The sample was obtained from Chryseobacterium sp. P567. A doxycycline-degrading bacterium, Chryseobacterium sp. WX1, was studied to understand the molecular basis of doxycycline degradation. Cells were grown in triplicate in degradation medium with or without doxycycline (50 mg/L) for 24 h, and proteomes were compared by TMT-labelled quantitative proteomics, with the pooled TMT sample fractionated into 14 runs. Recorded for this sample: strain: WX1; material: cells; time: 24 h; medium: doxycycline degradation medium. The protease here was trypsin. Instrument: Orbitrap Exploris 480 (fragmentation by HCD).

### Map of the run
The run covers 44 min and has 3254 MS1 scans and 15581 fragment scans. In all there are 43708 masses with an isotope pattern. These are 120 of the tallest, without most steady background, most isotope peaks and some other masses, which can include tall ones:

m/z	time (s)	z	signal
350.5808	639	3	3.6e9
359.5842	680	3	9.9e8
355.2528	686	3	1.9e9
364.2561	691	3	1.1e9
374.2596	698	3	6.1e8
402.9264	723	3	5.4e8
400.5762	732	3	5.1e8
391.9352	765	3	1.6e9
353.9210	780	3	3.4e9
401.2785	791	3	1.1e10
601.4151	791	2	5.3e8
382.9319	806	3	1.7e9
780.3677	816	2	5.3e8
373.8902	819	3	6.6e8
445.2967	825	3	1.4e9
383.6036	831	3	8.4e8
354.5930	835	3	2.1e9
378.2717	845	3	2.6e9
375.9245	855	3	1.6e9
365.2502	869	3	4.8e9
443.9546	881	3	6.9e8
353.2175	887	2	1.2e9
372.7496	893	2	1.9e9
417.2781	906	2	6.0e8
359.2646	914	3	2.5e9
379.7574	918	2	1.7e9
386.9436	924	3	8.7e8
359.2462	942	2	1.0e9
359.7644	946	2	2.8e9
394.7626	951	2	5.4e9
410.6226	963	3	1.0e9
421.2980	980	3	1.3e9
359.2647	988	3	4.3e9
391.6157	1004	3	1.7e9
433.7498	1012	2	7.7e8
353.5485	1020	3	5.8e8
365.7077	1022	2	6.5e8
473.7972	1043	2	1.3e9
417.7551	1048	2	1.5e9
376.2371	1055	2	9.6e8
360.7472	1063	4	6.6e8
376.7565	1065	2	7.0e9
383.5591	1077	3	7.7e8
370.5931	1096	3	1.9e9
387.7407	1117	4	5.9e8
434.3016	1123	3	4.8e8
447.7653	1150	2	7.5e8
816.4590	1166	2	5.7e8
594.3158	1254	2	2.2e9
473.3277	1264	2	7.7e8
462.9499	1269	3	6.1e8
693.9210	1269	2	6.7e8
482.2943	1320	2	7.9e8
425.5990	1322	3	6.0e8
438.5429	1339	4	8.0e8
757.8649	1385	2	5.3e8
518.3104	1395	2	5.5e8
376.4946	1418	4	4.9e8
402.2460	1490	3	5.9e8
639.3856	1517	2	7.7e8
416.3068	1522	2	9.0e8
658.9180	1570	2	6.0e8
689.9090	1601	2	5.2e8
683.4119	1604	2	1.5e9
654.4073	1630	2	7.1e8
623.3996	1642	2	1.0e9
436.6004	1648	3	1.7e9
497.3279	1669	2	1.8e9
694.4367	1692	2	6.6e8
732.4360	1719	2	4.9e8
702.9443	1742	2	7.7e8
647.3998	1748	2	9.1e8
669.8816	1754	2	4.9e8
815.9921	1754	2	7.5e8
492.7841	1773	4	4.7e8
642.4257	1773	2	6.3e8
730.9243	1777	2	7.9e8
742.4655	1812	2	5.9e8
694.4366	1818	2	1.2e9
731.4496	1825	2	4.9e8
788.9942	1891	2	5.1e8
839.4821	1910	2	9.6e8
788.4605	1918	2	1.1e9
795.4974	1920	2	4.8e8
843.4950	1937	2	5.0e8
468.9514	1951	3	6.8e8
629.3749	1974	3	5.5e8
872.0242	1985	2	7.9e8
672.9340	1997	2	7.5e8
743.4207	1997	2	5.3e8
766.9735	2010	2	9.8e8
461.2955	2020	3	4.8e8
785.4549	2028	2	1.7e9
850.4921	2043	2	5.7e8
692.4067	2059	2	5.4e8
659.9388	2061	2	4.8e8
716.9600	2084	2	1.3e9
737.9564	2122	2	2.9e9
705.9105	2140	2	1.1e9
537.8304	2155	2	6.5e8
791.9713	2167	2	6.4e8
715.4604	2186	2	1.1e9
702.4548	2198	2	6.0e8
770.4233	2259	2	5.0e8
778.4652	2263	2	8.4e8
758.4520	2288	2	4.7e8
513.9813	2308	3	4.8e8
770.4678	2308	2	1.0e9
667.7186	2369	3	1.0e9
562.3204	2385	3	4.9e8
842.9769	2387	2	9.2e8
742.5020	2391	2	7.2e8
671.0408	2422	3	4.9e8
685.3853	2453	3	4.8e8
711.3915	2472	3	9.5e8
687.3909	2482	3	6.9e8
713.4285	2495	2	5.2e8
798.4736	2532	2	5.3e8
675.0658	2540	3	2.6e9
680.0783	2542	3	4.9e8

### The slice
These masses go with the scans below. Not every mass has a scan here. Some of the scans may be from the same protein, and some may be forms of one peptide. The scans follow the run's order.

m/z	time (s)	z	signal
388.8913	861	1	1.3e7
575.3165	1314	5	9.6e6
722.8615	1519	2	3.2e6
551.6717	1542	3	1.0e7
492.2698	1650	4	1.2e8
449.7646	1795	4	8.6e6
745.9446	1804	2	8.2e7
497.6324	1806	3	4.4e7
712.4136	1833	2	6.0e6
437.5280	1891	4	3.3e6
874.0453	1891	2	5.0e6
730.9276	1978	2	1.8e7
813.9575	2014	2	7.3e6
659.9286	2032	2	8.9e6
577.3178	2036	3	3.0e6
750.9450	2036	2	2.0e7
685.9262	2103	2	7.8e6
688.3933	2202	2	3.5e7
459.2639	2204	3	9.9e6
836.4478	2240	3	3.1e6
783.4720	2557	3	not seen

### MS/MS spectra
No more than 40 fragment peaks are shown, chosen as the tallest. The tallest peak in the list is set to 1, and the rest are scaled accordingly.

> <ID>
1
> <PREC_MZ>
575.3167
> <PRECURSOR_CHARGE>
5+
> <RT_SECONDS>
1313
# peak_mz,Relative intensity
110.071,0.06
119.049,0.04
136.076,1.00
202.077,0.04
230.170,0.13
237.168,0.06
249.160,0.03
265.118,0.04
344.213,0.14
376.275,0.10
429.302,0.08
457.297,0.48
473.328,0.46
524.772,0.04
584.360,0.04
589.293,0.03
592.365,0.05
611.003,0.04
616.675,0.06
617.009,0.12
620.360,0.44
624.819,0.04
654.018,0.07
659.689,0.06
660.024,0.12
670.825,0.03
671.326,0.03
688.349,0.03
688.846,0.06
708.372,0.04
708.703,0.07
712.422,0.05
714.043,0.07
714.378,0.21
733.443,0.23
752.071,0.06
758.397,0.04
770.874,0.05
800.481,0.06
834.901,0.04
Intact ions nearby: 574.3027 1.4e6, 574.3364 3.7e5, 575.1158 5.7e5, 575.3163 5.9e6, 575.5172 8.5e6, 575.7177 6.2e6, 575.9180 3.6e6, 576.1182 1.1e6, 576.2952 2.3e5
Top candidate: (tmt)-NLYLYEGTEHK(tmt)HEAQQPK(tmt) (99%)
Source protein: Large ribosomal subunit protein uL13 (rplM, A0AAD0YWB1, Chryseobacterium indologenes)
Peak annotations: 110.071 [immonium H], 136.076 [immonium Y], 230.170 [whole tag], 237.168 [y2^2], 344.213 [b1], 376.275 [y1], 429.302 [a2], 457.297 [b2], 473.328 [y2], 584.360 [y3-NH3], 592.365 [a3], 616.675 [y12^3], 617.009 [y12^3 isotope], 620.360 [b3], 659.689 [y13^3], 660.024 [y13^3 isotope], 712.422 [y8^2], 714.043 [y14^3], 733.443 [b4], 800.481 [y5]

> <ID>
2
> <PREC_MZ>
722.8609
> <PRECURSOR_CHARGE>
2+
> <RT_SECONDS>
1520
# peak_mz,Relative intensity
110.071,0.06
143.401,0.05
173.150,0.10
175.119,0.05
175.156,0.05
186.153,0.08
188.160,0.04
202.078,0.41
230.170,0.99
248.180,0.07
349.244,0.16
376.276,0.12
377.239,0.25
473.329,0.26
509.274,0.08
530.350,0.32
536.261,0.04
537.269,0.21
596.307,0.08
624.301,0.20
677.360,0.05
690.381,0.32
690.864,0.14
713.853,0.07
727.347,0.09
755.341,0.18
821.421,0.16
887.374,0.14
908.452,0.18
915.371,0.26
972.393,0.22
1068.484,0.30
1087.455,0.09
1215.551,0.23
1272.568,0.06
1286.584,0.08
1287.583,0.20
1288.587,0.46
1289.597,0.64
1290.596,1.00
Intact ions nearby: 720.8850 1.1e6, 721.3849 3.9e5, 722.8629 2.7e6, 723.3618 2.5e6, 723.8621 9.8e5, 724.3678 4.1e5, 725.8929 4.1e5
Top candidate: (tmt)-FC(cam)SMC(cam)GPK(tmt) (99%)
Source protein: Phosphomethylpyrimidine synthase (thiC, A0A411DNY9, Chryseobacterium indologenes)
Peak annotations: 230.170 [whole tag], 349.244 [a1], 376.276 [y1], 377.239 [b1], 473.329 [y2], 509.274 [a2], 530.350 [y3], 537.269 [b2], 596.307 [a3], 624.301 [b3], 690.381 [y4], 713.853 [p-H2O^2], 727.347 [a4], 755.341 [b4], 821.421 [y5], 887.374 [a5], 908.452 [y6], 915.371 [b5], 972.393 [b6], 1068.484 [y7]

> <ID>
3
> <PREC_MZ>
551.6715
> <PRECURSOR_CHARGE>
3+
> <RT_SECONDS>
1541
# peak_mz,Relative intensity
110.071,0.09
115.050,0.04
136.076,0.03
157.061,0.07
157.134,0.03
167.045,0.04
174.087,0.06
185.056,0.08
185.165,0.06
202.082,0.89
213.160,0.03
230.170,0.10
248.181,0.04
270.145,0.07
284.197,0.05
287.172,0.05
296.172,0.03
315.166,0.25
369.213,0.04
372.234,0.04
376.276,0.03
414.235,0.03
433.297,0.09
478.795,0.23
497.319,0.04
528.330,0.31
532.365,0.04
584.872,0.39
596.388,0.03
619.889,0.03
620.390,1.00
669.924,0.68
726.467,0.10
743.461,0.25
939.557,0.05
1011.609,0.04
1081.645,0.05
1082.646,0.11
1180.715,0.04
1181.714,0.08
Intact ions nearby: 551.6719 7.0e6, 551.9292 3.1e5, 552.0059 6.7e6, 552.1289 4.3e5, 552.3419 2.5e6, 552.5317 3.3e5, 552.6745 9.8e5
Top candidate: SNIVAIVGRPNVGK(tmt) (99%)
Source protein: GTPase Der (der, A0A411DK24, Chryseobacterium indologenes)
Peak annotations: 174.087 [a2], 185.056 [b2-NH3], 185.165 [int IV-CO], 202.082 [b2], 213.160 [int IV], 230.170 [whole tag], 284.197 [int IVA], 287.172 [a3], 315.166 [b3], 372.234 [y5^2], 376.276 [y1], 414.235 [b4], 433.297 [y2], 478.795 [y7^2], 528.330 [y8^2], 532.365 [y3], 584.872 [y9^2], 620.390 [y10^2], 669.924 [y11^2], 726.467 [y12^2], 743.461 [y5], 939.557 [y7-NH3]

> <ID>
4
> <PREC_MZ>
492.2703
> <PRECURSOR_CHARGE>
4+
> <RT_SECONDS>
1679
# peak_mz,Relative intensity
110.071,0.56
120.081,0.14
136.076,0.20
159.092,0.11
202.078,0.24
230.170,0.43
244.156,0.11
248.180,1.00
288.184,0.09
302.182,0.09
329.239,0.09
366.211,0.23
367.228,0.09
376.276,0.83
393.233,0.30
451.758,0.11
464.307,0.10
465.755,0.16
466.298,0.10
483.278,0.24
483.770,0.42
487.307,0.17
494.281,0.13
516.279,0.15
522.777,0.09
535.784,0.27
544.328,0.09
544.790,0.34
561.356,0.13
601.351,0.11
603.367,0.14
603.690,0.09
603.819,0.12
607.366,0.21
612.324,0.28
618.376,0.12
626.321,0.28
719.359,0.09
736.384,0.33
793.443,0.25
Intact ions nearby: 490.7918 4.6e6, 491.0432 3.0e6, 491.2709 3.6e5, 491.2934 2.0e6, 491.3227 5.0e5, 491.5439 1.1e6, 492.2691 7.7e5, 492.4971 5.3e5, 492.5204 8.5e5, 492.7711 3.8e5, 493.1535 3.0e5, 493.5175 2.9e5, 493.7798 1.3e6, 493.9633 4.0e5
Top candidate: (tmt)-TYIWHTGYPGGQK(tmt) (98%)
Source protein: Large ribosomal subunit protein uL13 (rplM, A0AAD0YWB1, Chryseobacterium indologenes)
Peak annotations: 110.071 [immonium H], 136.076 [immonium Y], 159.092 [immonium W], 230.170 [whole tag], 244.156 [y2-NH3^2], 376.276 [y1], 465.755 [b5^2], 487.307 [y2-NH3], 494.281 [b2], 516.279 [b6^2], 535.784 [b7-H2O^2], 544.328 [y3-NH3], 544.790 [b7^2], 561.356 [y3], 601.351 [y4-NH3], 607.366 [b3], 618.376 [y4], 626.321 [b8^2], 793.443 [b4]

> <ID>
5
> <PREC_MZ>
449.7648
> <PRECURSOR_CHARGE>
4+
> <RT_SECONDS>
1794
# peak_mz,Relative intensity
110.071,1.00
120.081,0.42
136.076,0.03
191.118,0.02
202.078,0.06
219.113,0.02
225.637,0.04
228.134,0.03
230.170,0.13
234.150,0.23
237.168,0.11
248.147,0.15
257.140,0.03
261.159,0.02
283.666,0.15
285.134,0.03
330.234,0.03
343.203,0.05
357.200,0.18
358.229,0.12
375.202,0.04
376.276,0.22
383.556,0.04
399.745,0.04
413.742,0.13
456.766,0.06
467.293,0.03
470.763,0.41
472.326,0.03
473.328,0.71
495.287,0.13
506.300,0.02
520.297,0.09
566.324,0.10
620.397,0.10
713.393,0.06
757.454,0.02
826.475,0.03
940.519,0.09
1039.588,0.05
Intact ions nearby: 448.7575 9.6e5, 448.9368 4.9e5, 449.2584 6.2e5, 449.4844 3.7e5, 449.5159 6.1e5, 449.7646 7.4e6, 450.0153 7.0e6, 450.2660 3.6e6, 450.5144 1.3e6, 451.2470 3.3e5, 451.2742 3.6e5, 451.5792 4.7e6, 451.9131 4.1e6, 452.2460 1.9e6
Top candidate: (tmt)-QHAFLNVHFPK(tmt) (99%)
Source protein: ATP-dependent DNA helicase RecG (recG, A0A411DQ00, Chryseobacterium indologenes)
Peak annotations: 110.071 [immonium H], 120.081 [immonium F], 191.118 [int AF-CO], 219.113 [int AF], 228.134 [int LN], 230.170 [whole tag], 237.168 [y2^2], 248.147 [b2^2], 257.140 [int HF-CO], 261.159 [int FL], 283.666 [b3^2], 285.134 [int HF], 330.234 [a1], 357.200 [b4^2], 358.229 [b1], 375.202 [int FLN], 376.276 [y1], 413.742 [b5^2], 467.293 [a2], 470.763 [b6^2], 473.328 [y2], 495.287 [b2], 520.297 [b7^2], 566.324 [b3], 620.397 [y3], 713.393 [b4], 757.454 [y4], 826.475 [b5], 940.519 [b6], 1039.588 [b7]

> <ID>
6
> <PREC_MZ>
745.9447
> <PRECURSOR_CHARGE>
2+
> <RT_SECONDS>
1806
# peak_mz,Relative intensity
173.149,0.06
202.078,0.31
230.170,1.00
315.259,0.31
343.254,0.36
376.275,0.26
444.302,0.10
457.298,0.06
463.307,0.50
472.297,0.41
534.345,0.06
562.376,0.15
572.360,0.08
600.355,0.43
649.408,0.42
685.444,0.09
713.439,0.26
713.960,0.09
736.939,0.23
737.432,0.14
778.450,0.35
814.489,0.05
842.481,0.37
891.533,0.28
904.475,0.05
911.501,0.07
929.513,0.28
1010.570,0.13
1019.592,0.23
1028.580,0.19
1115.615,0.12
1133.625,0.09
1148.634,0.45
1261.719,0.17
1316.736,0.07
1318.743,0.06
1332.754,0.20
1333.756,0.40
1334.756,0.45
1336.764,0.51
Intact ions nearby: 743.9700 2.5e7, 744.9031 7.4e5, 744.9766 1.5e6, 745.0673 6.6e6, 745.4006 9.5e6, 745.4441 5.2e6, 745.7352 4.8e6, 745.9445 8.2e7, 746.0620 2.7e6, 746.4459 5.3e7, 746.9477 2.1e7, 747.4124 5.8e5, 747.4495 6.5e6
Top candidate: (tmt)-IEQLESVSK(tmt) (99%)
Source protein: Phosphomethylpyrimidine synthase (thiC, A0A411DNY9, Chryseobacterium indologenes)
Peak annotations: 230.170 [whole tag], 315.259 [a1], 343.254 [b1], 376.275 [y1], 444.302 [a2], 463.307 [y2], 472.297 [b2], 562.376 [y3], 572.360 [a3], 600.355 [b3], 649.408 [y4], 685.444 [a4], 713.439 [b4], 736.939 [p-H2O^2], 737.432 [p-NH3^2], 778.450 [y5], 814.489 [a5], 842.481 [b5], 891.533 [y6], 911.501 [b6-H2O], 929.513 [b6], 1010.570 [b7-H2O], 1019.592 [y7], 1028.580 [b7], 1115.615 [b8], 1148.634 [y8]

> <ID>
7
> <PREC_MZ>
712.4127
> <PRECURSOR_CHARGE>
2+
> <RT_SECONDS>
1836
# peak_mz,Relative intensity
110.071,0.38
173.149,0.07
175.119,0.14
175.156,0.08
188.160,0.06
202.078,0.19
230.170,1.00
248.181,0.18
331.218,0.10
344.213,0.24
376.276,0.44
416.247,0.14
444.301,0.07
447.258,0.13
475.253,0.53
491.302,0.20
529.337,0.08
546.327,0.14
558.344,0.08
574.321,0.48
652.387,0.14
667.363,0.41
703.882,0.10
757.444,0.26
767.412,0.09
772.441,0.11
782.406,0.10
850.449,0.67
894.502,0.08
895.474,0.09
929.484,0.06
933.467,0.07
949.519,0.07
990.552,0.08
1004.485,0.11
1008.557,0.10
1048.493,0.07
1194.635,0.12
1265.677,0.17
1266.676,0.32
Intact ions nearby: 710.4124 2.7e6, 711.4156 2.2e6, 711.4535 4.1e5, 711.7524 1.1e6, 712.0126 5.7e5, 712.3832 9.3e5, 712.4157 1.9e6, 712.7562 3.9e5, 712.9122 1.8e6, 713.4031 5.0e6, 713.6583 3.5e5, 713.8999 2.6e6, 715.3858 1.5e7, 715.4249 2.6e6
Top candidate: (tmt)-TINVN(deam)EFK(tmt) (85%)
Source protein: Large ribosomal subunit protein uL13 (rplM, A0AAD0YWB1, Chryseobacterium indologenes)
Peak annotations: 230.170 [whole tag], 331.218 [b1], 376.276 [y1], 444.301 [b2], 558.344 [b3], 652.387 [y3], 767.412 [y4], 772.441 [b5]

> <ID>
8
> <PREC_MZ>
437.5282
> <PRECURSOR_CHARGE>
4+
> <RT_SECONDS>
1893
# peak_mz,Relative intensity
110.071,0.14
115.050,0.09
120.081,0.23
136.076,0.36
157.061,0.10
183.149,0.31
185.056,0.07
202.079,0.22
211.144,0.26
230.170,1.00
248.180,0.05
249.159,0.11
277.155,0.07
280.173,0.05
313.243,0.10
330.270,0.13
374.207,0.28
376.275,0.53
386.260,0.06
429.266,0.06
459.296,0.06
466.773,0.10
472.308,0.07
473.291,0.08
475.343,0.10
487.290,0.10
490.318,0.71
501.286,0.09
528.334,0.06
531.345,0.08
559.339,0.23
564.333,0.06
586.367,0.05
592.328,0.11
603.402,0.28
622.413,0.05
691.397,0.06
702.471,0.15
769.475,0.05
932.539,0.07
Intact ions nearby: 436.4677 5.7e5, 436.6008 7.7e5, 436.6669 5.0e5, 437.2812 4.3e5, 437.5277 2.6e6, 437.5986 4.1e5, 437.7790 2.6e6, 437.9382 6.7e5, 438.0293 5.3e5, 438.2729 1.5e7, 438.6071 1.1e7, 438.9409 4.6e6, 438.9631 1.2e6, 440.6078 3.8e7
Top candidate: SNK(tmt)PIYIVINK(tmt) (99%)
Source protein: GTPase Der (der, A0A411DK24, Chryseobacterium indologenes)
Peak annotations: 136.076 [immonium Y], 183.149 [int PI-CO], 185.056 [b2-NH3], 202.079 [b2], 211.144 [int PI], 230.170 [whole tag], 249.159 [int IY-CO], 277.155 [int IY], 280.173 [b3^2], 374.207 [int PIY], 376.275 [y1], 466.773 [b6^2], 472.308 [y2-H2O], 473.291 [y2-NH3], 487.290 [int PIYI], 490.318 [y2], 531.345 [a3], 559.339 [b3], 564.333 [b8-NH3^2], 603.402 [y3], 702.471 [y4], 769.475 [b5], 932.539 [b6]

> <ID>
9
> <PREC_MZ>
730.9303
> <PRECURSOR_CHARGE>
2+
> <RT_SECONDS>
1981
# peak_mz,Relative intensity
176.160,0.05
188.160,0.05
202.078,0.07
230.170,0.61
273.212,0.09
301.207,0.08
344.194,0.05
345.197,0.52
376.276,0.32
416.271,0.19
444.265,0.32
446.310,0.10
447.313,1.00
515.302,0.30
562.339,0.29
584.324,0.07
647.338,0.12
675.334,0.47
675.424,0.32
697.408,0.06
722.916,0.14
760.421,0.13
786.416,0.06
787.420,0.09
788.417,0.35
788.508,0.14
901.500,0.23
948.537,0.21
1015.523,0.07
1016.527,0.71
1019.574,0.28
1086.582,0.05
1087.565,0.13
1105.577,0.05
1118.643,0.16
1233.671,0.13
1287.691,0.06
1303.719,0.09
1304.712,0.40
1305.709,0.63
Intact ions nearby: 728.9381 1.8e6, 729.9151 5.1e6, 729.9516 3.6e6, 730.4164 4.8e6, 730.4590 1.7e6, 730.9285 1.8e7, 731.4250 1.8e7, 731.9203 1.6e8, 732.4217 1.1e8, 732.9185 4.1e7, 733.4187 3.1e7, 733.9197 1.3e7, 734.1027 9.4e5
Top candidate: (tmt)-ALNEEWIK(tmt) (90%)
Source protein: GNAT family N-acetyltransferase (EG352_14645, A0AAD0YY20, Chryseobacterium indologenes)
Peak annotations: 230.170 [whole tag], 273.212 [a1], 301.207 [b1], 376.276 [y1], 786.416 [b5]

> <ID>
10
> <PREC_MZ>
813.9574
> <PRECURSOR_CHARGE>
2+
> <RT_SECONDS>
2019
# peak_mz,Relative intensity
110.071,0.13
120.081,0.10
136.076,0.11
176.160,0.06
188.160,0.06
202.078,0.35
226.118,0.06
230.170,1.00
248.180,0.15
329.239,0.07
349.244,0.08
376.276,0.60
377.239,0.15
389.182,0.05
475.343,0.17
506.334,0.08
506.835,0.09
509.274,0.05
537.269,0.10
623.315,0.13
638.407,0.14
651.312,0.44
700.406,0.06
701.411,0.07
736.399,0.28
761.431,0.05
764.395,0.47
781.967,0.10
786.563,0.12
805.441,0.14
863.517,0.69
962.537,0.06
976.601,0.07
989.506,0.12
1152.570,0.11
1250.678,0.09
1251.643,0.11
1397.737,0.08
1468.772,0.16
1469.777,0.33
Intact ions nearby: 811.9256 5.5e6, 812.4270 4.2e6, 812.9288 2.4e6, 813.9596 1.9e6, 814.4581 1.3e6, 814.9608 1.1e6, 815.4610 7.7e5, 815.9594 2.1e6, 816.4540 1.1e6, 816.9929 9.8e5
Top candidate: (tmt)-FC(cam)NLPQYVK(tmt) (99%)
Source protein: GTPase Der (der, A0A411DK24, Chryseobacterium indologenes)
Peak annotations: 120.081 [immonium F], 136.076 [immonium Y], 226.118 [int PQ], 230.170 [whole tag], 349.244 [a1], 376.276 [y1], 377.239 [b1], 389.182 [int PQY], 475.343 [y2], 509.274 [a2], 537.269 [b2], 623.315 [a3], 638.407 [y3], 651.312 [b3], 736.399 [a4], 764.395 [b4], 805.441 [p-NH3^2], 863.517 [y5], 976.601 [y6], 989.506 [b6], 1152.570 [b7], 1250.678 [y8], 1251.643 [b8]

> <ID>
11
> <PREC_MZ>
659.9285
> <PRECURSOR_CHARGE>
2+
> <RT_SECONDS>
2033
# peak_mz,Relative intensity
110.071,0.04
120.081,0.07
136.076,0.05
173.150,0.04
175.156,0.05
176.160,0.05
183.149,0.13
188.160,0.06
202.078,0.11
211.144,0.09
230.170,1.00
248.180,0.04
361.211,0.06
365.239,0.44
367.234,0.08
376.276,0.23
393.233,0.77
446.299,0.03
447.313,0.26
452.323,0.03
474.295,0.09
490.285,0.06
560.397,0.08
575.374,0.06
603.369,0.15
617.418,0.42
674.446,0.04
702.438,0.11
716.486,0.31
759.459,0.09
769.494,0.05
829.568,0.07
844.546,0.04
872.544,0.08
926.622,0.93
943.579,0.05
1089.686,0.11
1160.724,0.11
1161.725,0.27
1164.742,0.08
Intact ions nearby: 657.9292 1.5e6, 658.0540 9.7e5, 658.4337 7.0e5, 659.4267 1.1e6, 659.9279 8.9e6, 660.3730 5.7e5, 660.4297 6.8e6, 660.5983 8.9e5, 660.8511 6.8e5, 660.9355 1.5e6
Top candidate: (tmt)-YPIVGIAK(tmt) (99%)
Source protein: Endonuclease V (EU348_21690, A0A411DTD0, Chryseobacterium indologenes)
Peak annotations: 136.076 [immonium Y], 183.149 [int PI-CO], 211.144 [int PI], 230.170 [whole tag], 365.239 [a1], 367.234 [int PIVG], 376.276 [y1], 393.233 [b1], 447.313 [y2], 490.285 [b2], 560.397 [y3], 575.374 [a3], 603.369 [b3], 617.418 [y4], 674.446 [a4], 702.438 [b4], 716.486 [y5], 759.459 [b5], 829.568 [y6], 844.546 [a6], 872.544 [b6], 926.622 [y7], 943.579 [b7]

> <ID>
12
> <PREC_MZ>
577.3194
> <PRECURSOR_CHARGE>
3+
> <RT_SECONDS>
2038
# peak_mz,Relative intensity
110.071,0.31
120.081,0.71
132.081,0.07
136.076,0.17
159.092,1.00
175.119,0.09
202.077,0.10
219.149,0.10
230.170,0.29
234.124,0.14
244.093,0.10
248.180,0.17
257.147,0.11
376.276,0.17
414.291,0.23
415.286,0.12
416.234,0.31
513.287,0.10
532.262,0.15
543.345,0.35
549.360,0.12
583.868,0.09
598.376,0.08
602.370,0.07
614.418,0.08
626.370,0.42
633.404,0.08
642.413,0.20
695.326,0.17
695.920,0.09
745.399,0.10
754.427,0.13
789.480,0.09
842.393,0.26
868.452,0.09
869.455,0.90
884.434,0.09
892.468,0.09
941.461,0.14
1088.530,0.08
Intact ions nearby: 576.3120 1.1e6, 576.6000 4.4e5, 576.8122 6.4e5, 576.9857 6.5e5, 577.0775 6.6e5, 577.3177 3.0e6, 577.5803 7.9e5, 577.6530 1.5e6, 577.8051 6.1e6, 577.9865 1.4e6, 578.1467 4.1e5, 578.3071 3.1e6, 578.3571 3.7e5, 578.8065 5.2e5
Top candidate: K(tmt)GQVFVFYGWNR (95%)
Source protein: DUF4421 domain-containing protein (EU348_14185, A0A411DPH8, Chryseobacterium indologenes)
Peak annotations: 120.081 [immonium F], 136.076 [immonium Y], 159.092 [immonium W], 175.119 [y1], 230.170 [whole tag], 415.286 [b2], 532.262 [y4], 543.345 [b3], 614.418 [a4], 642.413 [b4], 695.326 [y5], 789.480 [b5], 842.393 [y6], 941.461 [y7], 1088.530 [y8]

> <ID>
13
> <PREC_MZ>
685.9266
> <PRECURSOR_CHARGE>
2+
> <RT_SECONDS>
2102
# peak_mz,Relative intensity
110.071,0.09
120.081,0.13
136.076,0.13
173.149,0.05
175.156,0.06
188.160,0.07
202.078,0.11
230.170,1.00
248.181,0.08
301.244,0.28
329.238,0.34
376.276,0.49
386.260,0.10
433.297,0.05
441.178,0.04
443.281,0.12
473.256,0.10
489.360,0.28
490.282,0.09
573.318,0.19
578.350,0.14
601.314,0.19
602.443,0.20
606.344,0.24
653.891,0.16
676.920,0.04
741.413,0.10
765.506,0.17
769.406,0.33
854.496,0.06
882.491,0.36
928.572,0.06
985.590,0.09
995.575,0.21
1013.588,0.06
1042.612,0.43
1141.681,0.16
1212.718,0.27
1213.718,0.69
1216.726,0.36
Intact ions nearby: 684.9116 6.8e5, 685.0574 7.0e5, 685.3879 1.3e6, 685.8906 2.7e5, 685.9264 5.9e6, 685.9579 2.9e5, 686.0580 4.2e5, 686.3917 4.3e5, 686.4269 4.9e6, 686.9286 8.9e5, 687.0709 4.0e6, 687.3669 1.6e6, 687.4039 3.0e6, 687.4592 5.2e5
Top candidate: (tmt)-VGGYYLLK(tmt) (99%)
Source protein: Rrf2 family transcriptional regulator (EG352_03650, A0A4U8VUV9, Chryseobacterium indologenes)
Peak annotations: 136.076 [immonium Y], 230.170 [whole tag], 301.244 [a1], 329.238 [b1], 376.276 [y1], 386.260 [b2], 441.178 [int GGYY], 443.281 [b3], 489.360 [y2], 578.350 [a4], 602.443 [y3], 606.344 [b4], 676.920 [p-H2O^2], 741.413 [a5], 765.506 [y4], 769.406 [b5], 854.496 [a6], 882.491 [b6], 928.572 [y5], 985.590 [y6], 995.575 [b7], 1042.612 [y7]

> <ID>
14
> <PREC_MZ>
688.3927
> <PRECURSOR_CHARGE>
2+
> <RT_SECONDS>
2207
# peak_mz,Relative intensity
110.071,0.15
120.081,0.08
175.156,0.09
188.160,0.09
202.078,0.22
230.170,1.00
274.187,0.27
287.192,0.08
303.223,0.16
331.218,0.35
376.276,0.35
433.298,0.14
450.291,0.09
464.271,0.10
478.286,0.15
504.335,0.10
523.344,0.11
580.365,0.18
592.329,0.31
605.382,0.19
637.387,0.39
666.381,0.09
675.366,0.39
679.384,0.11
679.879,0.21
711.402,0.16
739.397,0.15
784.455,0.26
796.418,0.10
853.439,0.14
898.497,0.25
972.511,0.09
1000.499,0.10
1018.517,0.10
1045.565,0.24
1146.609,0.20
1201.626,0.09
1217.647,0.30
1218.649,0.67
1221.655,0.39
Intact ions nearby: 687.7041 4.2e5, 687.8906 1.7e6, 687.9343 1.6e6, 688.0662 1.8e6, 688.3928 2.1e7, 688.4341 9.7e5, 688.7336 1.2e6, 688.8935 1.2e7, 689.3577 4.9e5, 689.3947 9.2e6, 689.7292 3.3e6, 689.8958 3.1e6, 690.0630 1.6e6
Top candidate: (tmt)-TFNFGGFK(tmt) (99%)
Source protein: HD domain-containing protein (EG352_10520, A0AAD0YTU4, Chryseobacterium indologenes)
Peak annotations: 120.081 [immonium F], 230.170 [whole tag], 303.223 [a1], 331.218 [b1], 376.276 [y1], 450.291 [a2], 478.286 [b2], 523.344 [y2], 580.365 [y3], 592.329 [b3], 637.387 [y4], 679.384 [p-H2O^2], 679.879 [p-NH3^2], 711.402 [a4], 739.397 [b4], 784.455 [y5], 796.418 [b5], 853.439 [b6], 898.497 [y6], 972.511 [a7], 1000.499 [b7], 1045.565 [y7]

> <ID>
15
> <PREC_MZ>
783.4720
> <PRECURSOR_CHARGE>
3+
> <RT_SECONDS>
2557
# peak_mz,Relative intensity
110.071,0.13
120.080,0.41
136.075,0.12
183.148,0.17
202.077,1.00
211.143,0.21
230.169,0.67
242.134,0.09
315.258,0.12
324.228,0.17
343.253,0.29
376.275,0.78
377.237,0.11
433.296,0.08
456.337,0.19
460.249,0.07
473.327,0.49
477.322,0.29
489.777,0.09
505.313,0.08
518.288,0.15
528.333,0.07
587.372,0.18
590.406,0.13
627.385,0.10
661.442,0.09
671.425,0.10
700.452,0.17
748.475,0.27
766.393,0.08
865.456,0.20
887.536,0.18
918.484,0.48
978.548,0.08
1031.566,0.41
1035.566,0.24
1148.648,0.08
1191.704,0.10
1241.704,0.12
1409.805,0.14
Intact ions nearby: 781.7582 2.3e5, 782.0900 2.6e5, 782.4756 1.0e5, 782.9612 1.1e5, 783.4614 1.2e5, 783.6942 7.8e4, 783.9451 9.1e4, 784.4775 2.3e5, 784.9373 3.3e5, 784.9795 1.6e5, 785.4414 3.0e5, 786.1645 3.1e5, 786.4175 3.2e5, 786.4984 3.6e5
Top candidate: (tmt)-IGQFQDIPILFVSALTK(tmt) (99%)
Source protein: GTPase Der (der, A0A411DK24, Chryseobacterium indologenes)
Peak annotations: 120.080 [immonium F], 230.169 [whole tag], 315.258 [a1], 324.228 [int IPI], 343.253 [b1], 376.275 [y1], 477.322 [y2], 528.333 [b3], 590.406 [y3], 661.442 [y4], 748.475 [y5], 918.484 [b6], 1031.566 [b7], 1241.704 [b9]

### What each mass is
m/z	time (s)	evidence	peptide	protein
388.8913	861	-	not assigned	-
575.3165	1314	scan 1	(tmt)-NLYLYEGTEHK(tmt)HEAQQPK(tmt)	rplM
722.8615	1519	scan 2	(tmt)-FC(cam)SMC(cam)GPK(tmt)	thiC
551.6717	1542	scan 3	SNIVAIVGRPNVGK(tmt)	der
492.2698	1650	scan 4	(tmt)-TYIWHTGYPGGQK(tmt)	rplM
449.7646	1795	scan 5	(tmt)-QHAFLNVHFPK(tmt)	recG
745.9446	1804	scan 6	(tmt)-IEQLESVSK(tmt)	thiC
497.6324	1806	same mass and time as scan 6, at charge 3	(tmt)-IEQLESVSK(tmt)	thiC
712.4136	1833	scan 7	(tmt)-TINVN(deam)EFK(tmt)	rplM
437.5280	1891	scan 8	SNK(tmt)PIYIVINK(tmt)	der
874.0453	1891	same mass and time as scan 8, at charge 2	SNK(tmt)PIYIVINK(tmt)	der
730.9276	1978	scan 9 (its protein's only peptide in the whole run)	(tmt)-ALNEEWIK(tmt)	GNAT family N-acetyltransferase (A0AAD0YY20) (rests on one peptide)
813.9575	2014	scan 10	(tmt)-FC(cam)NLPQYVK(tmt)	der
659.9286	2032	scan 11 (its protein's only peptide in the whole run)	(tmt)-YPIVGIAK(tmt)	Endonuclease V (A0A411DTD0) (rests on one peptide)
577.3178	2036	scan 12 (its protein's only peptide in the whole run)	K(tmt)GQVFVFYGWNR	DUF4421 domain-containing protein (A0A411DPH8) (rests on one peptide)
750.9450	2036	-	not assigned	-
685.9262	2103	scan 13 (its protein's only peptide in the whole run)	(tmt)-VGGYYLLK(tmt)	Rrf2 family transcriptional regulator (A0A4U8VUV9) (rests on one peptide)
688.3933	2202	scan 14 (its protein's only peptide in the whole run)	(tmt)-TFNFGGFK(tmt)	HD domain-containing protein (A0AAD0YTU4) (rests on one peptide)
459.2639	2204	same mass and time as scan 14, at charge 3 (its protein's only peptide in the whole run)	(tmt)-TFNFGGFK(tmt)	HD domain-containing protein (A0AAD0YTU4) (rests on one peptide)
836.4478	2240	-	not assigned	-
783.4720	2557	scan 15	(tmt)-IGQFQDIPILFVSALTK(tmt)	der

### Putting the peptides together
- Scans 1, 4 and 7: 3 peptides of Large ribosomal subunit protein uL13 (rplM, A0AAD0YWB1, Chryseobacterium indologenes). These scans cover residues 78-90 and 126-151 of its 151 residues.
- Scans 2 and 6: 2 peptides of Phosphomethylpyrimidine synthase (thiC, A0A411DNY9, Chryseobacterium indologenes). These scans cover residues 152-160 and 562-569 of its 603 residues.
- Scans 3, 8, 10 and 15: 4 peptides of GTPase Der (der, A0A411DK24, Chryseobacterium indologenes). These scans cover residues 2-15, 110-120, 318-334 and 399-407 of its 436 residues.